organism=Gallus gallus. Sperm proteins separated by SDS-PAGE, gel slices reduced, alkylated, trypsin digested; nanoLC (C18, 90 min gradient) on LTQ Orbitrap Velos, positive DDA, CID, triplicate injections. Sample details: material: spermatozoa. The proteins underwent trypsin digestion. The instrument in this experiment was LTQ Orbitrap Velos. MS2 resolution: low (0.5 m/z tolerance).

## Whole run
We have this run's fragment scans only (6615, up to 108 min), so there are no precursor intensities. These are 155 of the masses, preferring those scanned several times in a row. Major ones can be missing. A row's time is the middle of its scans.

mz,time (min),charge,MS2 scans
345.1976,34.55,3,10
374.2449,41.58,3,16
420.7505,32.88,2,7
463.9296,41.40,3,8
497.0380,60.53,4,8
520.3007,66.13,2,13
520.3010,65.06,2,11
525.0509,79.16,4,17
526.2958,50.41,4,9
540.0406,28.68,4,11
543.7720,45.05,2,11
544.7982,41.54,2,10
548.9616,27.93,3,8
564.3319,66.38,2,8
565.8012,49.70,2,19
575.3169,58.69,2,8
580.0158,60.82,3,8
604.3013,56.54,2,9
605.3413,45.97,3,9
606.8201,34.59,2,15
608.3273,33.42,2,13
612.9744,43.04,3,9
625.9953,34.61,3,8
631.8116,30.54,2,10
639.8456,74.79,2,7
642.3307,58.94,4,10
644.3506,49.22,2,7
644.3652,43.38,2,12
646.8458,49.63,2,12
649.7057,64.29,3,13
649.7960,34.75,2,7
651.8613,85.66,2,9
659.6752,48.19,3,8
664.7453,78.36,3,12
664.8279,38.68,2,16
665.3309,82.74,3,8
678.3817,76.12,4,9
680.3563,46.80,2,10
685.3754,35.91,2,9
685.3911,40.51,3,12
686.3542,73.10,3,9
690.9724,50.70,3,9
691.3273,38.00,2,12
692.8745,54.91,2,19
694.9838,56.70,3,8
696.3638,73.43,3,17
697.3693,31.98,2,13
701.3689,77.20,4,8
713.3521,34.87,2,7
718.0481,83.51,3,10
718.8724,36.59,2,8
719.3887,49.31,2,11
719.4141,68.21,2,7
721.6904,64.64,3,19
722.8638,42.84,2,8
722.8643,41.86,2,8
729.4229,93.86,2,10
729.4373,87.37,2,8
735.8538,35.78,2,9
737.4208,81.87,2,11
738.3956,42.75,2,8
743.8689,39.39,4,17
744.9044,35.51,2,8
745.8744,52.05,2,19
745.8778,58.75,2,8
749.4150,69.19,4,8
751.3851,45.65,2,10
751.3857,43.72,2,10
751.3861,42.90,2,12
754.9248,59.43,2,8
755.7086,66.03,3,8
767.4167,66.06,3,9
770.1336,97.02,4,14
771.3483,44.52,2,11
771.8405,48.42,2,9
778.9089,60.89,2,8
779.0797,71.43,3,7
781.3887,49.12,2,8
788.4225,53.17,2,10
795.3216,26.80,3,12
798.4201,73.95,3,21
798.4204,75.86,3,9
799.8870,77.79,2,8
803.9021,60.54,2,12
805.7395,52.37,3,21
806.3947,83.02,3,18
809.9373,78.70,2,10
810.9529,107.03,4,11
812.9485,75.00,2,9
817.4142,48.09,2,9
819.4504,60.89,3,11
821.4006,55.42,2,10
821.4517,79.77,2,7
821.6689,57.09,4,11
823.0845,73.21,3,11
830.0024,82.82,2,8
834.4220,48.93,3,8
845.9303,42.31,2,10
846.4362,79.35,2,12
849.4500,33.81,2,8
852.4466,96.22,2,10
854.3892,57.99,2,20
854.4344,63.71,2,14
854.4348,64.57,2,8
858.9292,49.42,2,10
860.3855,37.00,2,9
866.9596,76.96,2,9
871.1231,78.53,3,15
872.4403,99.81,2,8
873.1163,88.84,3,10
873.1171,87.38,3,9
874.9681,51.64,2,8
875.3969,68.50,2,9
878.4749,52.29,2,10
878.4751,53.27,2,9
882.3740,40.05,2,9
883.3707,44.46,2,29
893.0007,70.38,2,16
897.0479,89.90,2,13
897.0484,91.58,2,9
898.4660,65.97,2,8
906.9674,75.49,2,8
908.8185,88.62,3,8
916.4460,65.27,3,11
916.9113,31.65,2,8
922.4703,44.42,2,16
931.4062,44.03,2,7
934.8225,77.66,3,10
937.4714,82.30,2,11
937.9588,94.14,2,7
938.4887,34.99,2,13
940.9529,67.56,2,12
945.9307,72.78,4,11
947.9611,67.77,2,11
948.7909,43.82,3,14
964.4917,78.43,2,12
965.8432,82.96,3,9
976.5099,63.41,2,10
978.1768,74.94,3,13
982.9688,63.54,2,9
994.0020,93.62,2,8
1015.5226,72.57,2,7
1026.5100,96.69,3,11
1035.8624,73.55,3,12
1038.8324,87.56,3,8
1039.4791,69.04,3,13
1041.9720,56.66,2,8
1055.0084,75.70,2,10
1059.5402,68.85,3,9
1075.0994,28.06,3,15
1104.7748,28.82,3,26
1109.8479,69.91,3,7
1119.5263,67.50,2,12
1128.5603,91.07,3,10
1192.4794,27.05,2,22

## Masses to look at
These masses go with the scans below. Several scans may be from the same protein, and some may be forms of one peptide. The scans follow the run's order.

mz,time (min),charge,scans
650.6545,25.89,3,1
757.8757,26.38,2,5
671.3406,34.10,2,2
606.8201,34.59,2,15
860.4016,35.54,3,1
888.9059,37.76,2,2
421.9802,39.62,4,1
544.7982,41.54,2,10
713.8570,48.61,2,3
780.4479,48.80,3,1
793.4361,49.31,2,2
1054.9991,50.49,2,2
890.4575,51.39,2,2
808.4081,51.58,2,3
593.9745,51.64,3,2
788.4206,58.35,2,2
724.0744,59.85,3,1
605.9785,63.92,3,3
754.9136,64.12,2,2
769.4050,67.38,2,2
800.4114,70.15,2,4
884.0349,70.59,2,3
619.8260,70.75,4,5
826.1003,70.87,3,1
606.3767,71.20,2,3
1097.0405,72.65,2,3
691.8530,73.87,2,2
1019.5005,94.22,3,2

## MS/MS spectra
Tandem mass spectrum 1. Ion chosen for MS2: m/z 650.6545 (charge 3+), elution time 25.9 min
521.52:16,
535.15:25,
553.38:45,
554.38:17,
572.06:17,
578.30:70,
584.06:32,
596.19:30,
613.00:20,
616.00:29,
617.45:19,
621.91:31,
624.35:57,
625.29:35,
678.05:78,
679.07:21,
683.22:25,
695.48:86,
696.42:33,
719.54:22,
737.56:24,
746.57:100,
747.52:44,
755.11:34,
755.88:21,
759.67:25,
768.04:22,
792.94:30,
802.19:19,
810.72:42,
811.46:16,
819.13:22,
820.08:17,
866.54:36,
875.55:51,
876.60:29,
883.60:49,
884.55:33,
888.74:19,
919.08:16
Annotated peaks: 553.38 is y4, 624.35 is y5 +A, 695.48 is y6 +A, 521.52 is y9++ +C(+57.02)SV, 678.05 is y12++ +SPE, 746.57 is y13++ +H, 810.72 is y14++ +E, 875.55 is y15++ +E, 621.91 is y16+++ +L, 596.19 is b5, 683.22 is b6 +S, 535.15 is b9++ +PEC(+57.02), 768.04 is b14++, 554.38 is y4 iso1, 696.42 is y6 iso1
Proposed sequence: SLEEHSPEC(+57.02)SVAAHIKR
Conf.: 99%
Other contenders: nothing close
Protein: Dynein light chain (DYL2, E1C5T9)

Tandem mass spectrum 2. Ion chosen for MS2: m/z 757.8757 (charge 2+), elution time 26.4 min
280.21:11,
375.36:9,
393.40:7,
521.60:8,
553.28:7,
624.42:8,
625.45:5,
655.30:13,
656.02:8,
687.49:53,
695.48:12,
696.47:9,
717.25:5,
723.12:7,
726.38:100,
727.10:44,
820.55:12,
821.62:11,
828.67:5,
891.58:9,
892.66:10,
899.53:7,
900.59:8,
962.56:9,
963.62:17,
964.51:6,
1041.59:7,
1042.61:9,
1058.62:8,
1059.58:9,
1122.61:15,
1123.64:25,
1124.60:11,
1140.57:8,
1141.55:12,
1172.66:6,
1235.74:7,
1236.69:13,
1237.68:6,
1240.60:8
Annotated peaks: 820.55 is y8, 891.58 is y9 +A, 962.56 is y10 +A, 1122.61 is y11 +C(+57.02), 1235.74 is y12 +L, 280.21 is b3 +AAH, 393.40 is b4 +L, 553.28 is b5 +C(+57.02), 624.42 is b6 +A, 695.48 is b7 +A, 899.53 is b9 +GM(+15.99), 1041.59 is b11 +AA, 1140.57 is b12 +V, 375.36 is y3 or b4-H2O
Proposed sequence: AAHLC(+57.02)AAGM(+15.99)AAVVEK
Conf.: 99%
Other contenders: nothing close
Protein: hexokinase (HK3, A0A8V0Y5M6)

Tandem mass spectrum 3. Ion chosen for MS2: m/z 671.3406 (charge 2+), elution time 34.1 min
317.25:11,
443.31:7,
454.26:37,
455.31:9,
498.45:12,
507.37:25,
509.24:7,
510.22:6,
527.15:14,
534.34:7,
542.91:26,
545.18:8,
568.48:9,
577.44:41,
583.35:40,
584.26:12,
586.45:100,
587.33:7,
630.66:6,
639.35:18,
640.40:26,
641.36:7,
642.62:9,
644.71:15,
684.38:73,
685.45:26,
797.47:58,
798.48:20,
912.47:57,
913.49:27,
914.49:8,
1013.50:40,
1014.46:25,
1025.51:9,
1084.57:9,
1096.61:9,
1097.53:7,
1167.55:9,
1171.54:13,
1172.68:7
Annotated peaks: 317.25 is y3 +AAR, 454.26 is y4 +H, 583.35 is y5 +E, 684.38 is y6 +T, 797.47 is y7 +L, 912.47 is y8 +D, 1013.50 is y9 +T, 507.37 is y9++, 1084.57 is y10 +A, 542.91 is y10++, 1171.54 is y11 +S, 586.45 is y11++, 545.18 is b6, 1025.51 is b10, 1096.61 is b11 +A, 1167.55 is b12 +A, 498.45 is y9-H2O++, 577.44 is y11-H2O++, 640.40 is b7-H2O, 455.31 is y4 iso1, 584.26 is y5 iso1, 685.45 is y6 iso1, 798.48 is y7 iso1, 913.49 is y8 iso1, 1014.46 is y9 iso1, 1097.53 is b11 iso1, 1172.68 is y11 iso1
Proposed sequence: GLSATDLTEHAAR
Conf.: 99%
Other contenders: nothing close
Protein: Acetyl-CoA acyltransferase 2 (ACAA2, A0A8V0Y9E4)

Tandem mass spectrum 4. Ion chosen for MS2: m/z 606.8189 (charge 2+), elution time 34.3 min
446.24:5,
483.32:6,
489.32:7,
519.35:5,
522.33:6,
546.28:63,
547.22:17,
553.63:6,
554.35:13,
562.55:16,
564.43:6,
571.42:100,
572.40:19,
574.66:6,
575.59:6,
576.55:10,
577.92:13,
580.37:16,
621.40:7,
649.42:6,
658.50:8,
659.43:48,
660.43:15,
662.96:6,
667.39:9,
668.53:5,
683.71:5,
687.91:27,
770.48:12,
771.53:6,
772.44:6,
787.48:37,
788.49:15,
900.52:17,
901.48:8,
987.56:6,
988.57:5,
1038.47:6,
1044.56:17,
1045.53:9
Annotated peaks: 489.32 is y4, 546.28 is y5 +G, 659.43 is y6 +L, 787.48 is y7 +Q, 900.52 is y8 +L, 987.56 is y9 +S, 1044.56 is y10 +G, 571.42 is y11++ +P, 554.35 is b6, 667.39 is b7 +L, 1038.47 is b11, 770.48 is y7-NH3, 562.55 is y11-H2O++, 649.42 is b7-H2O, 547.22 is y5 iso1, 660.43 is y6 iso1, 771.53 is y7-NH3 iso1, 788.49 is y7 iso1, 901.48 is y8 iso1, 1045.53 is y10 iso1
Proposed sequence: APGSLQLGAQDR
Conf.: 99%
Other contenders: nothing close
Protein: hexokinase (HK3, A0A8V0Y5M6)

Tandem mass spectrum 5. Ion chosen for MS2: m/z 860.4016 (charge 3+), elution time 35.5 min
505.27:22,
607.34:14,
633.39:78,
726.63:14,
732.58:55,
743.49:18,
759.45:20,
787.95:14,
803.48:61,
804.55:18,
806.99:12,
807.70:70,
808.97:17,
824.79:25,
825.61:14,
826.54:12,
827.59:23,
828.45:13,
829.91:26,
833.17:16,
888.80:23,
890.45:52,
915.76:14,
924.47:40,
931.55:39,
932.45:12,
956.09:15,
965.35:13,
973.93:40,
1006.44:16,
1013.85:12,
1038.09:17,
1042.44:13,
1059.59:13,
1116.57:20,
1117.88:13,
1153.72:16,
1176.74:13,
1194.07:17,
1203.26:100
Annotated peaks: 505.27 is y4, 633.39 is y5 +Q, 803.48 is y7 +AV, 931.55 is y8 +Q, 1059.59 is y9 +Q, 743.49 is b7, 890.45 is b8 +M(+15.99), 1116.57 is b10 +PE, 824.79 is b14++, 888.80 is b15++ +Q, 924.47 is b16++ +A, 973.93 is b17++ +V, 1038.09 is b18++ +Q, 1153.72 is b20++ +C(+57.02)A, 1203.26 is b21++ +V, 787.95 is y13-H2O++, 1194.07 is b21-H2O++, 732.58 is y12++ or y6, 804.55 is y7 iso1, 932.45 is y8 iso1
Proposed sequence: AVIKDTDM(+15.99)PEEM(+15.99)QQQAVQC(+57.02)AVR
Conf.: 99%
Other contenders: nothing close
Protein: Dynein light chain (DYL2, E1C5T9)

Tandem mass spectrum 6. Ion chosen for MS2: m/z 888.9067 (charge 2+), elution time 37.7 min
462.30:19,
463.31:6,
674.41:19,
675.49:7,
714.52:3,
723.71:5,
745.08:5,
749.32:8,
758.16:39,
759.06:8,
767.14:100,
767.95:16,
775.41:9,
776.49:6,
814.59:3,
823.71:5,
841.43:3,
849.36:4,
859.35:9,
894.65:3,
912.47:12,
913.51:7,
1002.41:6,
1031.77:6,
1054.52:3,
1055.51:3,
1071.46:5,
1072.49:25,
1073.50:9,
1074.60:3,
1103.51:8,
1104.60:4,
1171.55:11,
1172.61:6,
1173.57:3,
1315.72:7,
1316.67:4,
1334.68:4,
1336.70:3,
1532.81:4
Annotated peaks: 462.30 is y4, 674.41 is y6 +PD, 775.41 is y7 +T, 912.47 is y8 +H, 1072.49 is y9 +C(+57.02), 1171.55 is y10 +V, 1334.68 is y11 +Y, 1532.81 is y13 +PT, 767.14 is y13++, 1002.41 is b8, 1103.51 is b9 +T, 1315.72 is b11 +PD, 1054.52 is y9-H2O, 1055.51 is y9-NH3, 758.16 is y13-H2O++, 463.31 is y4 iso1, 675.49 is y6 iso1, 776.49 is y7 iso1, 913.51 is y8 iso1, 1073.50 is y9 iso1, 1104.60 is b9 iso1
Proposed sequence: MLPTYVC(+57.02)HTPDGTER
Conf.: 99%
Other contenders: nothing close
Protein: hexokinase (HK3, A0A8V0Y5M6)

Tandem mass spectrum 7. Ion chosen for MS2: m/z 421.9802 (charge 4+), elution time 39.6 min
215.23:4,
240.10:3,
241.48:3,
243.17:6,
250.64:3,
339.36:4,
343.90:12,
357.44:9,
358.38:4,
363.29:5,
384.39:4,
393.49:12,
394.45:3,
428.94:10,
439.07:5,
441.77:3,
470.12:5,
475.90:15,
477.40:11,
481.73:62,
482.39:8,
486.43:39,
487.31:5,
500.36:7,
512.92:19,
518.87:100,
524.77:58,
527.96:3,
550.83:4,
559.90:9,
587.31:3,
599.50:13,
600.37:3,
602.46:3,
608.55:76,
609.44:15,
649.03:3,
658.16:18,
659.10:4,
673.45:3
Annotated peaks: 363.29 is y3 +TSR, 500.36 is y4 +H, 393.49 is y7++ +ATL, 428.94 is y8++ +A, 559.90 is y10++ +FD, 608.55 is y11++ +P, 658.16 is y12++ +V, 481.73 is y13+++ +K, 524.77 is y14+++ +E, 243.17 is b2 +IE, 482.39 is y4-H2O, 599.50 is y11-H2O++, 215.23 is a2, 477.40 is b9-H2O++ or y9-H2O++, 486.43 is y9++ or b9++
Proposed sequence: IEKVPFDAATLHTSR
Conf.: 99%
Other contenders: nothing close
Protein: Gelsolin (GSN, O93510)

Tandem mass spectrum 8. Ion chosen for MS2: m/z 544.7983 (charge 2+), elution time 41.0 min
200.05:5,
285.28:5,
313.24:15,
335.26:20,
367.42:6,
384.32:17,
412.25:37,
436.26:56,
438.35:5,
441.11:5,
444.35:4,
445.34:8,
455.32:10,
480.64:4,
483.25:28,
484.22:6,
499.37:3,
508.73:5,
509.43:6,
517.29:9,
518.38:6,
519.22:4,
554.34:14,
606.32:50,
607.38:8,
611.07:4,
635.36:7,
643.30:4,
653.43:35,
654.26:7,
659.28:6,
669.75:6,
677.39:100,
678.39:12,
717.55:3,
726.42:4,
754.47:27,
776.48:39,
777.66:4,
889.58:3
Annotated peaks: 335.26 is y2 +C(+57.02)R, 436.26 is y3 +T, 606.32 is y5 +AV, 677.39 is y6 +A, 776.48 is y7 +V, 889.58 is y8 +L, 445.34 is y8++, 200.05 is b3 +GAA, 313.24 is b4 +L, 412.25 is b5 +V, 483.25 is b6 +A, 554.34 is b7 +A, 653.43 is b8 +V, 754.47 is b9 +T, 517.29 is y4-H2O, 659.28 is y6-H2O, 635.36 is b8-H2O, 285.28 is a4, 384.32 is a5, 455.32 is a6, 484.22 is b6 iso1, 607.38 is y5 iso1, 654.26 is b8 iso1, 678.39 is y6 iso1, 777.66 is y7 iso1
Proposed sequence: GAALVAAVTC(+57.02)R
Conf.: 99%
Other contenders: nothing close
Protein: hexokinase (HK3, A0A8V0Y5M6)

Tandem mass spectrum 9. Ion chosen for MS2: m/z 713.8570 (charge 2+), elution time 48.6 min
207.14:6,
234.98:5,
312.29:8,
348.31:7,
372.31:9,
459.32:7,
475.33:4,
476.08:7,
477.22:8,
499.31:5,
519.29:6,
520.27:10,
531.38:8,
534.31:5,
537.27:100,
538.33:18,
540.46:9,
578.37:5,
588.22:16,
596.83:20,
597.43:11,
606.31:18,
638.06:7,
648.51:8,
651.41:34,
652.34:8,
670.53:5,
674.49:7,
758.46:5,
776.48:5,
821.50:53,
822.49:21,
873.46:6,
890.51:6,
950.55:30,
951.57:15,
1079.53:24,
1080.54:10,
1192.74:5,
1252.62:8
Annotated peaks: 312.29 is y2 +HR, 537.27 is y4 +PQ, 651.41 is y5 +N, 821.50 is y7 +IG, 950.55 is y8 +E, 1079.53 is y9 +E, 540.46 is y9++, 1192.74 is y10 +L, 596.83 is y10++, 670.53 is y11++ +F, 348.31 is b3 +SFL, 477.22 is b4 +E, 606.31 is b5 +E, 776.48 is b7 +IG, 890.51 is b8 +N, 1252.62 is b11 +PQH, 519.29 is y4-H2O, 520.27 is y4-NH3, 531.38 is y9-H2O++, 459.32 is b4-H2O, 588.22 is b5-H2O, 758.46 is b7-H2O, 873.46 is b8-NH3, 207.14 is a2, 578.37 is a5, 538.33 is y4 iso1, 652.34 is y5 iso1, 822.49 is y7 iso1, 951.57 is y8 iso1, 1080.54 is y9 iso1
Proposed sequence: SFLEEIGNPQHR
Conf.: 99%
Other contenders: nothing close
Protein: hexokinase (HK3, A0A8V0Y5M6)

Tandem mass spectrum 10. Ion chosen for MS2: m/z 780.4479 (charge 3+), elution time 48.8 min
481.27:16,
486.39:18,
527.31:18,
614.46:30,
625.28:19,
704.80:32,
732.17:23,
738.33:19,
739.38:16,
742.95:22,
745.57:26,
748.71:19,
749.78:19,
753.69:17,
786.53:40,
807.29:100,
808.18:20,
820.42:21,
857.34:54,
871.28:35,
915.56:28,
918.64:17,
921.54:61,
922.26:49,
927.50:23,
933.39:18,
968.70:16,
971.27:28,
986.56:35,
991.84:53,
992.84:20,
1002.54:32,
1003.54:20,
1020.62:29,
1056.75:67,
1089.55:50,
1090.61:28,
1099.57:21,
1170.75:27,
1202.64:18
Annotated peaks: 486.39 is y4, 614.46 is y5 +K, 786.53 is y7 +GD, 915.56 is y8 +E, 1002.54 is y9 +S, 1089.55 is y10 +S, 1202.64 is y11 +I, 807.29 is y15++, 871.28 is y16++ +K, 921.54 is y17++ +T, 971.27 is y18++ +V, 1056.75 is y20++ +GN, 704.80 is y20+++, 927.50 is b18++, 481.27 is b5-NH3, 918.64 is b18-H2O++, 1003.54 is y9 iso1, 1090.61 is y10 iso1
Proposed sequence: QVGNVTKPTVIISSEGDKVVIR
Conf.: 99%
Other contenders: nothing close
Protein: Fatty acid-binding protein, brain (FABP7, Q05423)

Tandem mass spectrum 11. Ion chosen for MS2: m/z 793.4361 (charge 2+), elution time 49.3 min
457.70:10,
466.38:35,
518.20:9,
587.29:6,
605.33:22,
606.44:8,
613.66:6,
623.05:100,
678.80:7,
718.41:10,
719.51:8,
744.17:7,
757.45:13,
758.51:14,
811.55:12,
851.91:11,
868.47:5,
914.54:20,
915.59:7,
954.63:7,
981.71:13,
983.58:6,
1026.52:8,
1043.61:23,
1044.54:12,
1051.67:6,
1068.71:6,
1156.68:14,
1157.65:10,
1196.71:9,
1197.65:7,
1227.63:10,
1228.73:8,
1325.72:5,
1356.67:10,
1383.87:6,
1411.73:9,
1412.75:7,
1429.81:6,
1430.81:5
Annotated peaks: 518.20 is y4, 605.33 is y5 +S, 718.41 is y6 +L, 466.38 is y8++ +RG, 623.05 is y11++ +ALE, 744.17 is y13++ +LE, 811.55 is b7, 868.47 is b8 +G, 981.71 is b9 +L, 1068.71 is b10 +S, 1196.71 is b11 +Q, 1411.73 is b13 +QS, 757.45 is y7-H2O, 758.51 is y7-NH3, 914.54 is y8-NH3, 1043.61 is y9-NH3, 1156.68 is y10-NH3, 1227.63 is y11-NH3, 1356.67 is y12-NH3, 1051.67 is b10-NH3, 1383.87 is a13, 606.44 is y5 iso1, 915.59 is y8-NH3 iso1, 1044.54 is y9-NH3 iso1, 1157.65 is y10-NH3 iso1, 1197.65 is b11 iso1, 1228.73 is y11-NH3 iso1, 1412.75 is b13 iso1
Proposed sequence: VLEALERGLSQQSR
Conf.: 99%
Other contenders: nothing close
Protein: hexokinase (HK3, A0A8V0Y5M6)

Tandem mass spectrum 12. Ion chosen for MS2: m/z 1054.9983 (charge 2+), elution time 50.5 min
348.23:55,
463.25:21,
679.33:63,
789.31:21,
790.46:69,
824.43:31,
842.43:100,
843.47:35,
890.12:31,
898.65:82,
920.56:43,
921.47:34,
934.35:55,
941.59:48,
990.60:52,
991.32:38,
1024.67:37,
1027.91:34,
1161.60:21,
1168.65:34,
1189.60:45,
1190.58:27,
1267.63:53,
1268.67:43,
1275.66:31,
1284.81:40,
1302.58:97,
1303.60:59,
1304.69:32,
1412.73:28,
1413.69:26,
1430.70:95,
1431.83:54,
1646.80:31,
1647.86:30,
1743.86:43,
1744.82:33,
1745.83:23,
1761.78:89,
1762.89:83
Annotated peaks: 348.23 is y4, 463.25 is y5 +D, 679.33 is y7 +SE, 920.56 is y9 +LQ, 1168.65 is y11 +TF, 1267.63 is y12 +V, 898.65 is y16++, 990.60 is y18++ +LA, 842.43 is b7, 941.59 is b8 +V, 1189.60 is b10 +TF, 1302.58 is b11 +L, 1430.70 is b12 +Q, 1646.80 is b14 +SE, 1761.78 is b15 +D, 789.31 is y8-H2O, 824.43 is b7-H2O, 1412.73 is b12-H2O, 1743.86 is b15-H2O, 1161.60 is a10, 843.47 is b7 iso1, 1190.58 is b10 iso1, 1268.67 is y12 iso1, 1303.60 is b11 iso1, 1431.83 is b12 iso1, 1647.86 is b14 iso1, 1744.82 is b15-H2O iso1, 1762.89 is b15 iso1
Proposed sequence: ELAPRC(+57.02)N(+0.98)VTFLQSEDGSGK
Conf.: 98%
Other contenders: nothing close
Protein: hexokinase (HK3, A0A8V0Y5M6)

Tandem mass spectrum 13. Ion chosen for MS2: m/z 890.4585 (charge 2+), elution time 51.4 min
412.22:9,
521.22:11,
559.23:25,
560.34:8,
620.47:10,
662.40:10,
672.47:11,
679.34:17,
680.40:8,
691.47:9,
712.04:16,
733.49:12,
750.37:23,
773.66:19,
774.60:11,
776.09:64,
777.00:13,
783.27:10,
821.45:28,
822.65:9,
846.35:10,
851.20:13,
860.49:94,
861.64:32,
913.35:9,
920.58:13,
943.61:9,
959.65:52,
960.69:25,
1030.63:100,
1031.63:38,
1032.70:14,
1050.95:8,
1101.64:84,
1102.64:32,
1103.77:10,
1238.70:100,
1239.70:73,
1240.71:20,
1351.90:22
Annotated peaks: 559.23 is y5, 672.47 is y6 +I, 773.66 is y7 +T, 860.49 is y8 +S, 959.65 is y9 +V, 1030.63 is y10 +A, 1101.64 is y11 +A, 1238.70 is y12 +H, 1351.90 is y13 +I, 712.04 is y14++ +A, 776.09 is y16++ +GA, 679.34 is b7, 750.37 is b8 +A, 821.45 is b9 +A, 920.58 is b10 +V, 412.22 is b5-NH3, 662.40 is b7-NH3, 733.49 is b8-NH3, 560.34 is y5 iso1, 680.40 is b7 iso1, 774.60 is y7 iso1, 861.64 is y8 iso1, 960.69 is y9 iso1, 1031.63 is y10 iso1, 1102.64 is y11 iso1, 1239.70 is y12 iso1
Proposed sequence: NDGAAIHAAVSTIAQNAR
Conf.: 99%
Other contenders: nothing close
Protein: NADH-ubiquinone oxidoreductase 75 kDa subunit, mitochondrial (NDUFS1, A0A8V1AA37)

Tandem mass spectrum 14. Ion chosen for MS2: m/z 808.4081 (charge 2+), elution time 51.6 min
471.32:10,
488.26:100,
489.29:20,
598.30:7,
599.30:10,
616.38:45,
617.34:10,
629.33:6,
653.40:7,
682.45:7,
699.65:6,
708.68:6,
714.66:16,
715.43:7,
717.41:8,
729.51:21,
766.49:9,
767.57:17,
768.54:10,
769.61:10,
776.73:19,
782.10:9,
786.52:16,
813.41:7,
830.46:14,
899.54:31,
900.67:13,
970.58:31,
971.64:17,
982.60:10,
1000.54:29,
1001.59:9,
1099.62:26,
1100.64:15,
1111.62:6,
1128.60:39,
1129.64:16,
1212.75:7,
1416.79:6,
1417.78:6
Annotated peaks: 488.26 is y4, 616.38 is y5 +Q, 729.51 is y6 +L, 786.52 is y7 +G, 899.54 is y8 +L, 970.58 is y9 +A, 1099.62 is y10 +E, 1212.75 is y11 +L, 1416.79 is y13 +GM(+15.99), 717.41 is b7, 830.46 is b8 +L, 1000.54 is b10 +GL, 1128.60 is b11 +Q, 471.32 is y4-NH3, 598.30 is y5-H2O, 599.30 is y5-NH3, 629.33 is b6-NH3, 813.41 is b8-NH3, 982.60 is b10-H2O, 1111.62 is b11-NH3, 617.34 is y5 iso1, 900.67 is y8 iso1, 971.64 is y9 iso1, 1001.59 is b10 iso1, 1100.64 is y10 iso1, 1129.64 is b11 iso1, 1417.78 is y13 iso1
Proposed sequence: AQGM(+15.99)LEALGLQPSER
Conf.: 99%
Other contenders: nothing close
Protein: hexokinase (HK3, A0A8V0Y5M6)

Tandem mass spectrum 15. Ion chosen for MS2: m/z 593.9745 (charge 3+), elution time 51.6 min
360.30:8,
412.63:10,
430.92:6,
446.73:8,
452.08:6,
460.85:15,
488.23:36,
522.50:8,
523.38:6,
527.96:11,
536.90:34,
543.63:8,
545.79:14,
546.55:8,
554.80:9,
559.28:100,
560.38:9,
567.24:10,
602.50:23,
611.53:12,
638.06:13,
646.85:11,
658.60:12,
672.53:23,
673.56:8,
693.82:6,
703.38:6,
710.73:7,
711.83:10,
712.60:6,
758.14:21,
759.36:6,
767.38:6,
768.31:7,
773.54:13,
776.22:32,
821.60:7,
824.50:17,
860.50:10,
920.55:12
The same neutral mass as scan 13, in a different charge state and at about the same time. Shared peaks include that scan's b9, b10, y5, y6, y7, y8, y14++ and y16++.
Annotated peaks: 360.30 is y3 +NAR, 488.23 is y4 +Q, 559.28 is y5 +A, 672.53 is y6 +I, 773.54 is y7 +T, 860.50 is y8 +S, 430.92 is y8++, 711.83 is y14++, 776.22 is y16++ +GA, 821.60 is b9, 920.55 is b10 +V, 460.85 is b10++, 554.80 is b12++ +ST, 611.53 is b13++ +I, 646.85 is b14++ +A, 824.50 is y17-H2O++, 602.50 is b13-H2O++, 638.06 is b14-H2O++, 560.38 is y5 iso1, 673.56 is y6 iso1
Proposed sequence: NDGAAIHAAVSTIAQNAR
Conf.: 99%
Other contenders: nothing close
Protein: NADH-ubiquinone oxidoreductase 75 kDa subunit, mitochondrial (NDUFS1, A0A8V1AA37)

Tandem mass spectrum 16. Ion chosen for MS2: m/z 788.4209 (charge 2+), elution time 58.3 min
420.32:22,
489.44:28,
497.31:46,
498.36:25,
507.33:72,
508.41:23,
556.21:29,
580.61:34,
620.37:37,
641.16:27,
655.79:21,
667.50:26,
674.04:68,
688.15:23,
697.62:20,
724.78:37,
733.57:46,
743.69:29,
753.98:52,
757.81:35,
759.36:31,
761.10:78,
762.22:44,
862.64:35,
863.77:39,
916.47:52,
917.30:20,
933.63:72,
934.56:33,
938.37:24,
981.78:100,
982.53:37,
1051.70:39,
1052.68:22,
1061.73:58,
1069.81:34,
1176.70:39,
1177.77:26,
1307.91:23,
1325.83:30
Annotated peaks: 420.32 is y3 +WSK, 507.33 is y4 +S, 620.37 is y5 +I, 733.57 is y6 +L, 862.64 is y7 +E, 933.63 is y8 +A, 1061.73 is y9 +K, 1176.70 is y10 +D, 674.04 is y12++ +GL, 724.78 is y13++ +T, 1069.81 is b10, 489.44 is y4-H2O, 497.31 is b5-H2O, 1051.70 is b10-H2O, 1325.83 is b12-NH3, 508.41 is y4 iso1, 934.56 is y8 iso1, 1177.77 is y10 iso1
Proposed sequence: QTGLDKAELISWSK
Conf.: 99%
Other contenders: nothing close
Protein: hexokinase (HK3, A0A8V0Y5M6)

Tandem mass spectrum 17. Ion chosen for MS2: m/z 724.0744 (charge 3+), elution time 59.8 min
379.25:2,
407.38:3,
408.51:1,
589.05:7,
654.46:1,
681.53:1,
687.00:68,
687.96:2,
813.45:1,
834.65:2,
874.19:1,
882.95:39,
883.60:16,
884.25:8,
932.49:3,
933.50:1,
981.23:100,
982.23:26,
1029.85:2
Annotated peaks: 882.95 is y17++, 589.05 is y17+++, 407.38 is b4, 883.60 is y8-NH3
Proposed sequence: LPPVPALNRAPGSLQLGAQDR
Conf.: 90%
Other contenders: nothing close
Protein: hexokinase (HK3, A0A8V0Y5M6)

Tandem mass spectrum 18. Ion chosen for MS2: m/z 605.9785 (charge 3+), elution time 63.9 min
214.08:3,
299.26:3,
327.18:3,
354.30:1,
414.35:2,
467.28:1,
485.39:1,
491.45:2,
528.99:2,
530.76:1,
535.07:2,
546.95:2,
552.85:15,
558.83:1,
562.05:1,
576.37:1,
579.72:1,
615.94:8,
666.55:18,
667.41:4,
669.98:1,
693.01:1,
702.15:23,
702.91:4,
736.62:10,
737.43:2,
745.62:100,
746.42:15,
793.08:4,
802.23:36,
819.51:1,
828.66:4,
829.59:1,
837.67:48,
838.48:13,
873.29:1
Annotated peaks: 615.94 is y11++, 666.55 is y12++ +T, 702.15 is y13++ +A, 745.62 is y14++ +S, 802.23 is y15++ +L, 535.07 is y15+++, 837.67 is y16++ +A, 214.08 is b3 +AAA, 327.18 is b4 +L, 736.62 is y14-H2O++, 793.08 is y15-H2O++, 552.85 is y16-H2O+++, 546.95 is b13-H2O++, 299.26 is a4
Proposed sequence: AAALSATGLAAVLSHM(+15.99)C(+57.02)R
Conf.: 99%
Other contenders: nothing close
Protein: hexokinase (HK3, A0A8V0Y5M6)

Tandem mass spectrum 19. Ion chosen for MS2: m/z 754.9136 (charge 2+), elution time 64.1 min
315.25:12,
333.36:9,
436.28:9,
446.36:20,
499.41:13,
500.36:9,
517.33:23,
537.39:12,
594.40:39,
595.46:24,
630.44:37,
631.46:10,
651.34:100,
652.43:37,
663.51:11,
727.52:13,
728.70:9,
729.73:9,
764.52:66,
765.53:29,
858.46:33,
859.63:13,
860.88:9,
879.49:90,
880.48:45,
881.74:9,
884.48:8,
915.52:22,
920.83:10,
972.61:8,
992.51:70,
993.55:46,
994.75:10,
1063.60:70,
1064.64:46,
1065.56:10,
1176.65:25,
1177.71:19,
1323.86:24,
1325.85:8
Annotated peaks: 436.28 is y3 +NFR, 537.39 is y4 +T, 594.40 is y5 +G, 651.34 is y6 +G, 764.52 is y7 +L, 879.49 is y8 +D, 992.51 is y9 +L, 1063.60 is y10 +A, 1176.65 is y11 +L, 1323.86 is y12 +F, 333.36 is b3 +GKF, 446.36 is b4 +L, 517.33 is b5 +A, 630.44 is b6 +L, 858.46 is b8 +DL, 915.52 is b9 +G, 972.61 is b10 +G, 315.25 is b3-H2O, 499.41 is b5-H2O, 727.52 is b7-H2O, 631.46 is b6 iso1, 652.43 is y6 iso1, 765.53 is y7 iso1, 859.63 is b8 iso1, 880.48 is y8 iso1, 993.55 is y9 iso1, 1064.64 is y10 iso1, 1177.71 is y11 iso1
Proposed sequence: GKFLALDLGGTNFR
Conf.: 99%
Other contenders: nothing close
Protein: hexokinase (HK3, A0A8V0Y5M6)

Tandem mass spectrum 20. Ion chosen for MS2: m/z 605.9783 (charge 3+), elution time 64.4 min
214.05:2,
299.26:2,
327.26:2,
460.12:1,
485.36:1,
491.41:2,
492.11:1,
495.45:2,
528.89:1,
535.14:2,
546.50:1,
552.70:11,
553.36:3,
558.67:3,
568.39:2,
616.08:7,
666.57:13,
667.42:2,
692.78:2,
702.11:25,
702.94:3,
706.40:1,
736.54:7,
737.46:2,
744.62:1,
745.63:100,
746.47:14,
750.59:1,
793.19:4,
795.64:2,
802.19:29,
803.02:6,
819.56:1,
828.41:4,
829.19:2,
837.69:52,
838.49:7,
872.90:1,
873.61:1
The same precursor as scan 18. The peaks in common include that scan's b3, y11++, y12++, y13++, y14++, y15++ and y16++.
Annotated peaks: 616.08 is y11++, 666.57 is y12++ +T, 702.11 is y13++ +A, 745.63 is y14++ +S, 802.19 is y15++ +L, 837.69 is y16++ +A, 558.67 is y16+++, 214.05 is b3 +AAA, 692.78 is y13-H2O++, 736.54 is y14-H2O++, 828.41 is y16-H2O++, 552.70 is y16-H2O+++, 299.26 is a4
Proposed sequence: AAALSATGLAAVLSHM(+15.99)C(+57.02)R
Conf.: 99%
Other contenders: nothing close
Protein: hexokinase (HK3, A0A8V0Y5M6)

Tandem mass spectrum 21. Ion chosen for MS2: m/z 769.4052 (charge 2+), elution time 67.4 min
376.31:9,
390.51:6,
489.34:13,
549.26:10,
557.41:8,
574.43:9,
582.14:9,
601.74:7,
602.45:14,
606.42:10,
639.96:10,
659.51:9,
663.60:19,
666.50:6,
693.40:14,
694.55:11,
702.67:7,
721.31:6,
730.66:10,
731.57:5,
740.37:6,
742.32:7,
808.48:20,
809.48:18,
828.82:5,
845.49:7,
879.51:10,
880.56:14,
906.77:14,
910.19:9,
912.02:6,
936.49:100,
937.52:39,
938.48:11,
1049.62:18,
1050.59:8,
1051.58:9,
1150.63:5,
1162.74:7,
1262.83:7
Annotated peaks: 549.26 is y4, 606.42 is y5 +G, 693.40 is y6 +S, 808.48 is y7 +D, 879.51 is y8 +A, 936.49 is y9 +G, 1049.62 is y10 +L, 1162.74 is y11 +L, 582.14 is y11++, 663.60 is y12++ +Y, 376.31 is b3 +VLY, 489.34 is b4 +L, 602.45 is b5 +L, 659.51 is b6 +G, 730.66 is b7 +A, 845.49 is b8 +D, 1262.83 is b12, 574.43 is a5, 702.67 is a7, 731.57 is b7 iso1, 937.52 is y9 iso1, 1050.59 is y10 iso1
Proposed sequence: VLYLLGADSGC(+57.02)ITR
Conf.: 99%
Other contenders: nothing close
Protein: NADH-ubiquinone oxidoreductase 75 kDa subunit, mitochondrial (NDUFS1, A0A8V1AA37)

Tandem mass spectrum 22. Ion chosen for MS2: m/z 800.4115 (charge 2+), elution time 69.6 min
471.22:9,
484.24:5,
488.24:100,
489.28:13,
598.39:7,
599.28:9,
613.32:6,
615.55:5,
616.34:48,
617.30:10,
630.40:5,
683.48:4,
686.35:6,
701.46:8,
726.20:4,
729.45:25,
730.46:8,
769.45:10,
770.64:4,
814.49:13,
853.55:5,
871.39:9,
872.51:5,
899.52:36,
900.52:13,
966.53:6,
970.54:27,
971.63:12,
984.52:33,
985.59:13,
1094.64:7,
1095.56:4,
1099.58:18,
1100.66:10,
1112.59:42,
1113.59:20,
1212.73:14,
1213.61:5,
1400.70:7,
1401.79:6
Against scan 14, this peptide measures about 15.99 Da lighter. Recurring here: that scan's y4, y5, y6, y8, y9, y10 and y11. Moved by the same mass: that scan's b7 to 701.46, b8 to 814.49, b10 to 984.52, b11 to 1112.59, y13 to 1400.70.
Annotated peaks: 488.24 is y4, 616.34 is y5 +Q, 729.45 is y6 +L, 899.52 is y8 +LG, 970.54 is y9 +A, 1099.58 is y10 +E, 1212.73 is y11 +L, 1400.70 is y13 +GM, 630.40 is b6, 701.46 is b7 +A, 814.49 is b8 +L, 871.39 is b9 +G, 984.52 is b10 +L, 1112.59 is b11 +Q, 471.22 is y4-NH3, 599.28 is y5-NH3, 769.45 is y7-NH3, 484.24 is b5-NH3, 613.32 is b6-NH3, 683.48 is b7-H2O, 853.55 is b9-H2O, 966.53 is b10-H2O, 1094.64 is b11-H2O, 489.28 is y4 iso1, 617.30 is y5 iso1, 730.46 is y6 iso1, 770.64 is y7-NH3 iso1, 872.51 is b9 iso1, 900.52 is y8 iso1, 971.63 is y9 iso1, 985.59 is b10 iso1, 1100.66 is y10 iso1, 1113.59 is b11 iso1, 1213.61 is y11 iso1, 1401.79 is y13 iso1
Proposed sequence: AQGMLEALGLQPSER
Conf.: 99%
Other contenders: nothing close
Protein: hexokinase (HK3, A0A8V0Y5M6)

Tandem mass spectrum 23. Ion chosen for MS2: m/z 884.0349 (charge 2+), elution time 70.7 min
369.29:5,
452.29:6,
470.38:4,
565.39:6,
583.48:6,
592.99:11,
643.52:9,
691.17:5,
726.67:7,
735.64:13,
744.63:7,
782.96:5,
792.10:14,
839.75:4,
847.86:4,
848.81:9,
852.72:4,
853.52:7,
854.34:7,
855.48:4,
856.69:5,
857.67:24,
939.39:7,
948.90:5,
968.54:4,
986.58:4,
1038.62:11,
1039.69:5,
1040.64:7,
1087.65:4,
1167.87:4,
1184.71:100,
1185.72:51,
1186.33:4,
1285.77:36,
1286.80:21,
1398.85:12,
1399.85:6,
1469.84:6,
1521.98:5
Annotated peaks: 744.63 is y6, 986.58 is y8 +LE, 1087.65 is y9 +T, 1184.71 is y10 +P, 592.99 is y10++, 1285.77 is y11 +T, 643.52 is y11++, 1398.85 is y12 +L, 1469.84 is y13 +A, 735.64 is y13++, 792.10 is y14++ +L, 848.81 is y15++ +L, 369.29 is b4, 583.48 is b6 +LT, 1521.98 is b14, 968.54 is y8-H2O, 782.96 is y14-H2O++, 565.39 is b6-H2O, 1185.72 is y10 iso1, 1286.80 is y11 iso1, 1399.85 is y12 iso1
Proposed sequence: ALLALTPTLEKLQEVK
Conf.: 99%
Other contenders: nothing close
Protein: hexokinase (HK3, A0A8V0Y5M6)

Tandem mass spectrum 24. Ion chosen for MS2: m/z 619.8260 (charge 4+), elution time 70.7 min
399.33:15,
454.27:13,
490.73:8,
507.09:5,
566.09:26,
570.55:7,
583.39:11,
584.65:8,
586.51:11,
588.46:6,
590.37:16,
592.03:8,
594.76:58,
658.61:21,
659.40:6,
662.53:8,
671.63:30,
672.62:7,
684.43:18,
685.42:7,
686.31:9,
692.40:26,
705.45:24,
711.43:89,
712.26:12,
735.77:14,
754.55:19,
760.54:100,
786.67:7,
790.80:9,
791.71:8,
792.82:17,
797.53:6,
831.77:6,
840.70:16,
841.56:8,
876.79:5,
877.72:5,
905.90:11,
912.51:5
Relative to scan 3, this peptide measures about 1134.61 Da heavier. The peaks in common include scan 3's y4, y5, y6, y7, y8 and y11++.
Annotated peaks: 454.27 is y4, 583.39 is y5 +E, 684.43 is y6 +T, 797.53 is y7 +L, 399.33 is y7++, 912.51 is y8 +D, 586.51 is y11++ +SAT, 671.63 is y13++ +GL, 735.77 is y14++ +K, 905.90 is y18++, 658.61 is y19+++ +Y, 692.40 is y20+++ +T, 711.43 is y21+++ +G, 760.54 is y22+++ +F, 792.82 is y23+++ +P, 840.70 is b17++, 662.53 is y13-H2O++, 685.42 is y6 iso1
Proposed sequence: TPFGTYGGLLKGLSATDLTEHAAR
Conf.: 99%
Other contenders: nothing close
Protein: Acetyl-CoA acyltransferase 2 (ACAA2, A0A8V0Y9E4)

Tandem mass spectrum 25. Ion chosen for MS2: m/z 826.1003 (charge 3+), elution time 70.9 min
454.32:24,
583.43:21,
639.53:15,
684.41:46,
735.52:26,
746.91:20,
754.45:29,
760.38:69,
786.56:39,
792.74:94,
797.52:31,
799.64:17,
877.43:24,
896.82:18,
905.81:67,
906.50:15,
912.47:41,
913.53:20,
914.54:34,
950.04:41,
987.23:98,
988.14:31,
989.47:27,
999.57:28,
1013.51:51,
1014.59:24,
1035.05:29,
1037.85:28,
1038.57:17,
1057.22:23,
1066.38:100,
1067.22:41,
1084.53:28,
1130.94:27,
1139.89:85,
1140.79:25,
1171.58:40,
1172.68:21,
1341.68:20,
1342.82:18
Same neutral mass as scan 24, in a different charge state and at about the same time. Shared peaks include that scan's y5, y6, y7, y8, y14++, y18++, y22+++ and y23+++.
Annotated peaks: 454.32 is y4, 583.43 is y5 +E, 684.41 is y6 +T, 797.52 is y7 +L, 912.47 is y8 +D, 1013.51 is y9 +T, 1084.53 is y10 +A, 1171.58 is y11 +S, 1341.68 is y13 +GL, 735.52 is y14++ +K, 905.81 is y18++, 987.23 is y19++ +Y, 1037.85 is y20++ +T, 1066.38 is y21++ +G, 1139.89 is y22++ +F, 760.38 is y22+++, 792.74 is y23+++ +P, 1057.22 is y21-H2O++, 989.47 is b10-H2O, 877.43 is y17++ or b9-NH3, 913.53 is y8 iso1, 1014.59 is y9 iso1, 1172.68 is y11 iso1, 1342.82 is y13 iso1
Proposed sequence: TPFGTYGGLLKGLSATDLTEHAAR
Conf.: 99%
Other contenders: nothing close
Protein: Acetyl-CoA acyltransferase 2 (ACAA2, A0A8V0Y9E4)

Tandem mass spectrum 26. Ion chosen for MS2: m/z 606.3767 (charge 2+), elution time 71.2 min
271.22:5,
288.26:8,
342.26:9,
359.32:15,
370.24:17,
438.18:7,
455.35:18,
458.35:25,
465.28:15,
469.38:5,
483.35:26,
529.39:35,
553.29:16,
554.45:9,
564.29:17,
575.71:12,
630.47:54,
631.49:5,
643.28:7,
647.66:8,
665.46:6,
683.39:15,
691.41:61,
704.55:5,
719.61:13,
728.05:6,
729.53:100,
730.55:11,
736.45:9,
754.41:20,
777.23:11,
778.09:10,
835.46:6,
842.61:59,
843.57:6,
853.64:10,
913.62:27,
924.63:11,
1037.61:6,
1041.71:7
Annotated peaks: 288.26 is y2 +LR, 359.32 is y3 +A, 458.35 is y4 +V, 529.39 is y5 +A, 630.47 is y6 +T, 729.53 is y7 +V, 842.61 is y8 +I, 913.62 is y9 +A, 1041.71 is y11 +GA, 370.24 is b5, 483.35 is b6 +I, 683.39 is b8 +VT, 754.41 is b9 +A, 853.64 is b10 +V, 924.63 is b11 +A, 1037.61 is b12 +L, 465.28 is b6-H2O, 665.46 is b8-H2O, 736.45 is b9-H2O, 835.46 is b10-H2O, 455.35 is a6, 342.26 is a5 or y3-NH3, 631.49 is y6 iso1, 730.55 is y7 iso1, 843.57 is y8 iso1
Proposed sequence: GLGAAIVTAVALR
Conf.: 99%
Other contenders: nothing close
Protein: hexokinase (HK3, A0A8V0Y5M6)

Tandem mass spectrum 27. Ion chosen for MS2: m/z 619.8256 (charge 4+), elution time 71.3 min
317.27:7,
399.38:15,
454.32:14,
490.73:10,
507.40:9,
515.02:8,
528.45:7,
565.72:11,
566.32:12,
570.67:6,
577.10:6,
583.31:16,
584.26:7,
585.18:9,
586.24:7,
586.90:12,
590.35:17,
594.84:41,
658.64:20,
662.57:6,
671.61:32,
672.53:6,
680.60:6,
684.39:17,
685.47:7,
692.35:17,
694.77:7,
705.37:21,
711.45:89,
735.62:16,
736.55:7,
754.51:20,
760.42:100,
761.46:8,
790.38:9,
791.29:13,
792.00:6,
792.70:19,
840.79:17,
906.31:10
Same precursor as scan 24. Shared peaks include scan 24's y6, y7++, y13++, y14++, y19+++, y20+++, y21+++ and y22+++.
Annotated peaks: 317.27 is y3 +AAR, 454.32 is y4 +H, 583.31 is y5 +E, 684.39 is y6 +T, 399.38 is y7++ +L, 507.40 is y9++ +TD, 671.61 is y13++, 735.62 is y14++ +K, 490.73 is y14+++, 792.00 is y15++ +L, 528.45 is y15+++, 585.18 is y17+++ +GL, 658.64 is y19+++ +YG, 692.35 is y20+++ +T, 711.45 is y21+++ +G, 760.42 is y22+++ +F, 840.79 is b17++, 662.57 is y13-H2O++, 566.32 is y5-NH3 or y16+++, 584.26 is y5 iso1, 685.47 is y6 iso1
Proposed sequence: TPFGTYGGLLKGLSATDLTEHAAR
Conf.: 99%
Other contenders: nothing close
Protein: Acetyl-CoA acyltransferase 2 (ACAA2, A0A8V0Y9E4)

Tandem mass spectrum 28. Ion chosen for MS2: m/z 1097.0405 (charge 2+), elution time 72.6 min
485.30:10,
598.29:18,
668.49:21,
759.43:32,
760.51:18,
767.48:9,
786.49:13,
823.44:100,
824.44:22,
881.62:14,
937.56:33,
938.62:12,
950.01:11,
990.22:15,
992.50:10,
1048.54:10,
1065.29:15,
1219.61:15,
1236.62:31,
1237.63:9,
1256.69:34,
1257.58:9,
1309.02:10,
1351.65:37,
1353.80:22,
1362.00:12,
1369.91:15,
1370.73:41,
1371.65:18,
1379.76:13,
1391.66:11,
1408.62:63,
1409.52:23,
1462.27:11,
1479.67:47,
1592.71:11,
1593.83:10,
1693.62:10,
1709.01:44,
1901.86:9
Annotated peaks: 485.30 is y3 +M(+15.99)YR, 598.29 is y4 +L, 823.44 is y6 +PQ, 937.56 is y7 +N, 1236.62 is y10 +GNQ, 1351.65 is y11 +D, 1408.62 is y12 +G, 1479.67 is y13 +A, 1592.71 is y14 +L, 990.22 is y17++ +WVT, 1256.69 is b12, 1370.73 is b13 +N, 1709.01 is b16 +PQL, 1048.54 is y8-NH3, 1219.61 is y10-NH3, 1391.66 is y12-NH3, 767.48 is b7-H2O, 938.62 is y7 iso1, 1237.63 is y10 iso1, 1257.58 is b12 iso1, 1371.65 is b13 iso1, 1409.52 is y12 iso1, 1593.83 is y14 iso1
Proposed sequence: TLWVTLAGDGNQNPQLM(+15.99)YR
Conf.: 99%
Other contenders: nothing close
Protein: hexokinase (HK3, A0A8V0Y5M6)

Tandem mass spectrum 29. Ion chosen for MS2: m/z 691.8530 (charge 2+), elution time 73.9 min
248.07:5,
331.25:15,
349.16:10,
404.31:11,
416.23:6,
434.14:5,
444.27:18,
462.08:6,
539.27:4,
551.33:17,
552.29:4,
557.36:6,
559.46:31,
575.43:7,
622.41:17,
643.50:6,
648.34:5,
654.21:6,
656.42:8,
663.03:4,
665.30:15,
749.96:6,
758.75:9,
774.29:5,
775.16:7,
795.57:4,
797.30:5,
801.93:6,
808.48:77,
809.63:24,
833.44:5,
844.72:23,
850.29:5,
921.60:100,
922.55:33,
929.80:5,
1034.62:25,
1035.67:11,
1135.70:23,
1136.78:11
Annotated peaks: 404.31 is y4, 551.33 is y5 +F, 622.41 is y6 +A, 808.48 is y8 +DA, 921.60 is y9 +I, 1034.62 is y10 +I, 1135.70 is y11 +T, 248.07 is b2 +C(+57.02)S, 349.16 is b3 +T, 575.43 is b5 +II, 559.46 is y11-H2O++, 331.25 is b3-H2O, 444.27 is b4-H2O, 557.36 is b5-H2O, 434.14 is a4, 552.29 is y5 iso1, 809.63 is y8 iso1, 922.55 is y9 iso1, 1035.67 is y10 iso1, 1136.78 is y11 iso1
Proposed sequence: C(+57.02)STIIDAAFGSLK
Conf.: 99%
Other contenders: nothing close
Protein: Astacin-like metalloendopeptidase (ASTL, P0DJJ2)

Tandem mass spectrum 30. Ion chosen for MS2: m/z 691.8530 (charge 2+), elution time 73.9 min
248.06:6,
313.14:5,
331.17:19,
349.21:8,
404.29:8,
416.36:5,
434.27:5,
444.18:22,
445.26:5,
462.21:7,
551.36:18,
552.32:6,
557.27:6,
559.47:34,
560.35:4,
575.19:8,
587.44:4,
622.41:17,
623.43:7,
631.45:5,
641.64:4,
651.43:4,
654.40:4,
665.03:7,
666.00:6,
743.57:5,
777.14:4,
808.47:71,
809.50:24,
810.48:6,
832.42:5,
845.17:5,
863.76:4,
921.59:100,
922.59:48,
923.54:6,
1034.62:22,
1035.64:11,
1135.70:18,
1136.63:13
Same precursor as scan 29 and at about the same time. The peaks in common include scan 29's b5, y4, y5, y6, y8, y9, y10 and y11.
Annotated peaks: 404.29 is y4, 551.36 is y5 +F, 622.41 is y6 +A, 808.47 is y8 +DA, 921.59 is y9 +I, 1034.62 is y10 +I, 1135.70 is y11 +T, 248.06 is b2 +C(+57.02)S, 349.21 is b3 +T, 462.21 is b4 +I, 575.19 is b5 +I, 832.42 is b8 +DAA, 559.47 is y11-H2O++, 331.17 is b3-H2O, 444.18 is b4-H2O, 557.27 is b5-H2O, 434.27 is a4, 552.32 is y5 iso1, 623.43 is y6 iso1, 809.50 is y8 iso1, 922.59 is y9 iso1, 1035.64 is y10 iso1, 1136.63 is y11 iso1
Proposed sequence: C(+57.02)STIIDAAFGSLK
Conf.: 99%
Other contenders: nothing close
Protein: Astacin-like metalloendopeptidase (ASTL, P0DJJ2)

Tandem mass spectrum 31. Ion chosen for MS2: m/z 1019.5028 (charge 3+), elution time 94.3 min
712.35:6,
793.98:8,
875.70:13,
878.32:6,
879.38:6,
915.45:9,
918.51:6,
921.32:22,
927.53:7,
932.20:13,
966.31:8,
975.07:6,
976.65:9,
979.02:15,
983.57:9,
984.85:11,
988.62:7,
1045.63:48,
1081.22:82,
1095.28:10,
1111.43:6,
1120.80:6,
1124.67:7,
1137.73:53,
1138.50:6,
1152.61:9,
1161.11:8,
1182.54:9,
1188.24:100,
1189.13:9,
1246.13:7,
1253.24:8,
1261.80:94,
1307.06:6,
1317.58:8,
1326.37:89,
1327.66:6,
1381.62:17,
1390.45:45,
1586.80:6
Annotated peaks: 966.31 is y9, 1095.28 is y10 +E, 712.35 is y13++ +SLK, 1586.80 is y14 +Y, 793.98 is y14++, 875.70 is y15++ +Y, 932.20 is y16++ +L, 988.62 is y17++ +I, 1045.63 is y18++ +N, 1137.73 is y20++ +LA, 1188.24 is y21++ +T, 1261.80 is y22++ +F, 1326.37 is y23++ +E, 1390.45 is y24++ +Q, 878.32 is b7-H2O, 1081.22 is y19++ or b9, 1317.58 is y23-NH3++ or y23-H2O++, 1381.62 is y24-NH3++ or y24-H2O++
Proposed sequence: NYQEFTLANILYYSLKESTTSEQSAR
Conf.: 99%
Other contenders: nothing close
Protein: ATP synthase subunit gamma (ATP5C1, A0A8V0XSQ1)

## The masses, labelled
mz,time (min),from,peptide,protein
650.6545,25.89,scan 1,SLEEHSPEC(+57.02)SVAAHIKR,DYL2
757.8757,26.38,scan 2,AAHLC(+57.02)AAGM(+15.99)AAVVEK,HK3
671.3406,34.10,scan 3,GLSATDLTEHAAR,ACAA2
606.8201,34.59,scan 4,APGSLQLGAQDR,HK3
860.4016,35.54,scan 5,AVIKDTDM(+15.99)PEEM(+15.99)QQQAVQC(+57.02)AVR,DYL2
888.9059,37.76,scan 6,MLPTYVC(+57.02)HTPDGTER,HK3
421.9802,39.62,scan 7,IEKVPFDAATLHTSR,GSN
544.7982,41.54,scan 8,GAALVAAVTC(+57.02)R,HK3
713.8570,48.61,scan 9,SFLEEIGNPQHR,HK3
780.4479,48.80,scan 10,QVGNVTKPTVIISSEGDKVVIR,FABP7
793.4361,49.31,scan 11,VLEALERGLSQQSR,HK3
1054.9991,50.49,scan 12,ELAPRC(+57.02)N(+0.98)VTFLQSEDGSGK,HK3
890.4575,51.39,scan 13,NDGAAIHAAVSTIAQNAR,NDUFS1
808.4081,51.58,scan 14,AQGM(+15.99)LEALGLQPSER,HK3
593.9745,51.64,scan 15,NDGAAIHAAVSTIAQNAR,NDUFS1
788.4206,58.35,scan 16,QTGLDKAELISWSK,HK3
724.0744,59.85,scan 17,LPPVPALNRAPGSLQLGAQDR,HK3
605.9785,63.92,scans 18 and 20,AAALSATGLAAVLSHM(+15.99)C(+57.02)R,HK3
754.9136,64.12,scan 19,GKFLALDLGGTNFR,HK3
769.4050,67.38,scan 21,VLYLLGADSGC(+57.02)ITR,NDUFS1
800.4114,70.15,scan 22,AQGMLEALGLQPSER,HK3
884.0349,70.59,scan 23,ALLALTPTLEKLQEVK,HK3
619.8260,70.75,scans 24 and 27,TPFGTYGGLLKGLSATDLTEHAAR,ACAA2
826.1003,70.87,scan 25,TPFGTYGGLLKGLSATDLTEHAAR,ACAA2
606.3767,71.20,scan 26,GLGAAIVTAVALR,HK3
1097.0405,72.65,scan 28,TLWVTLAGDGNQNPQLM(+15.99)YR,HK3
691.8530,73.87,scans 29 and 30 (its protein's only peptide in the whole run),C(+57.02)STIIDAAFGSLK,ASTL (rests on one peptide)
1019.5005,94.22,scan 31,NYQEFTLANILYYSLKESTTSEQSAR,ATP5C1

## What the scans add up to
- Scans 1 and 5: 2 peptides of Dynein light chain (DYL2, E1C5T9). These scans cover residues 6-44 of its 89 residues.
- Scans 2, 4, 6, 8, 9, 11, 12, 14, 16, 17, 18, 19, 20, 22, 23, 26 and 28: 15 peptides of hexokinase (HK3, A0A8V0Y5M6). These scans cover residues 132-152, 162-177, 180-193, 229-247, 273-284, 297-310, 489-503, 519-536, 587-599, 648-676, 964-978 and 1015-1044 of its 1052 residues.
- Scans 3, 24, 25 and 27: 2 peptides of Acetyl-CoA acyltransferase 2 (ACAA2, A0A8V0Y9E4). These scans cover residues 41-64 of its 422 residues.
- Scans 13, 15 and 21: 2 peptides of NADH-ubiquinone oxidoreductase 75 kDa subunit, mitochondrial (NDUFS1, A0A8V1AA37). These scans cover residues 542-559 and 602-615 of its 785 residues.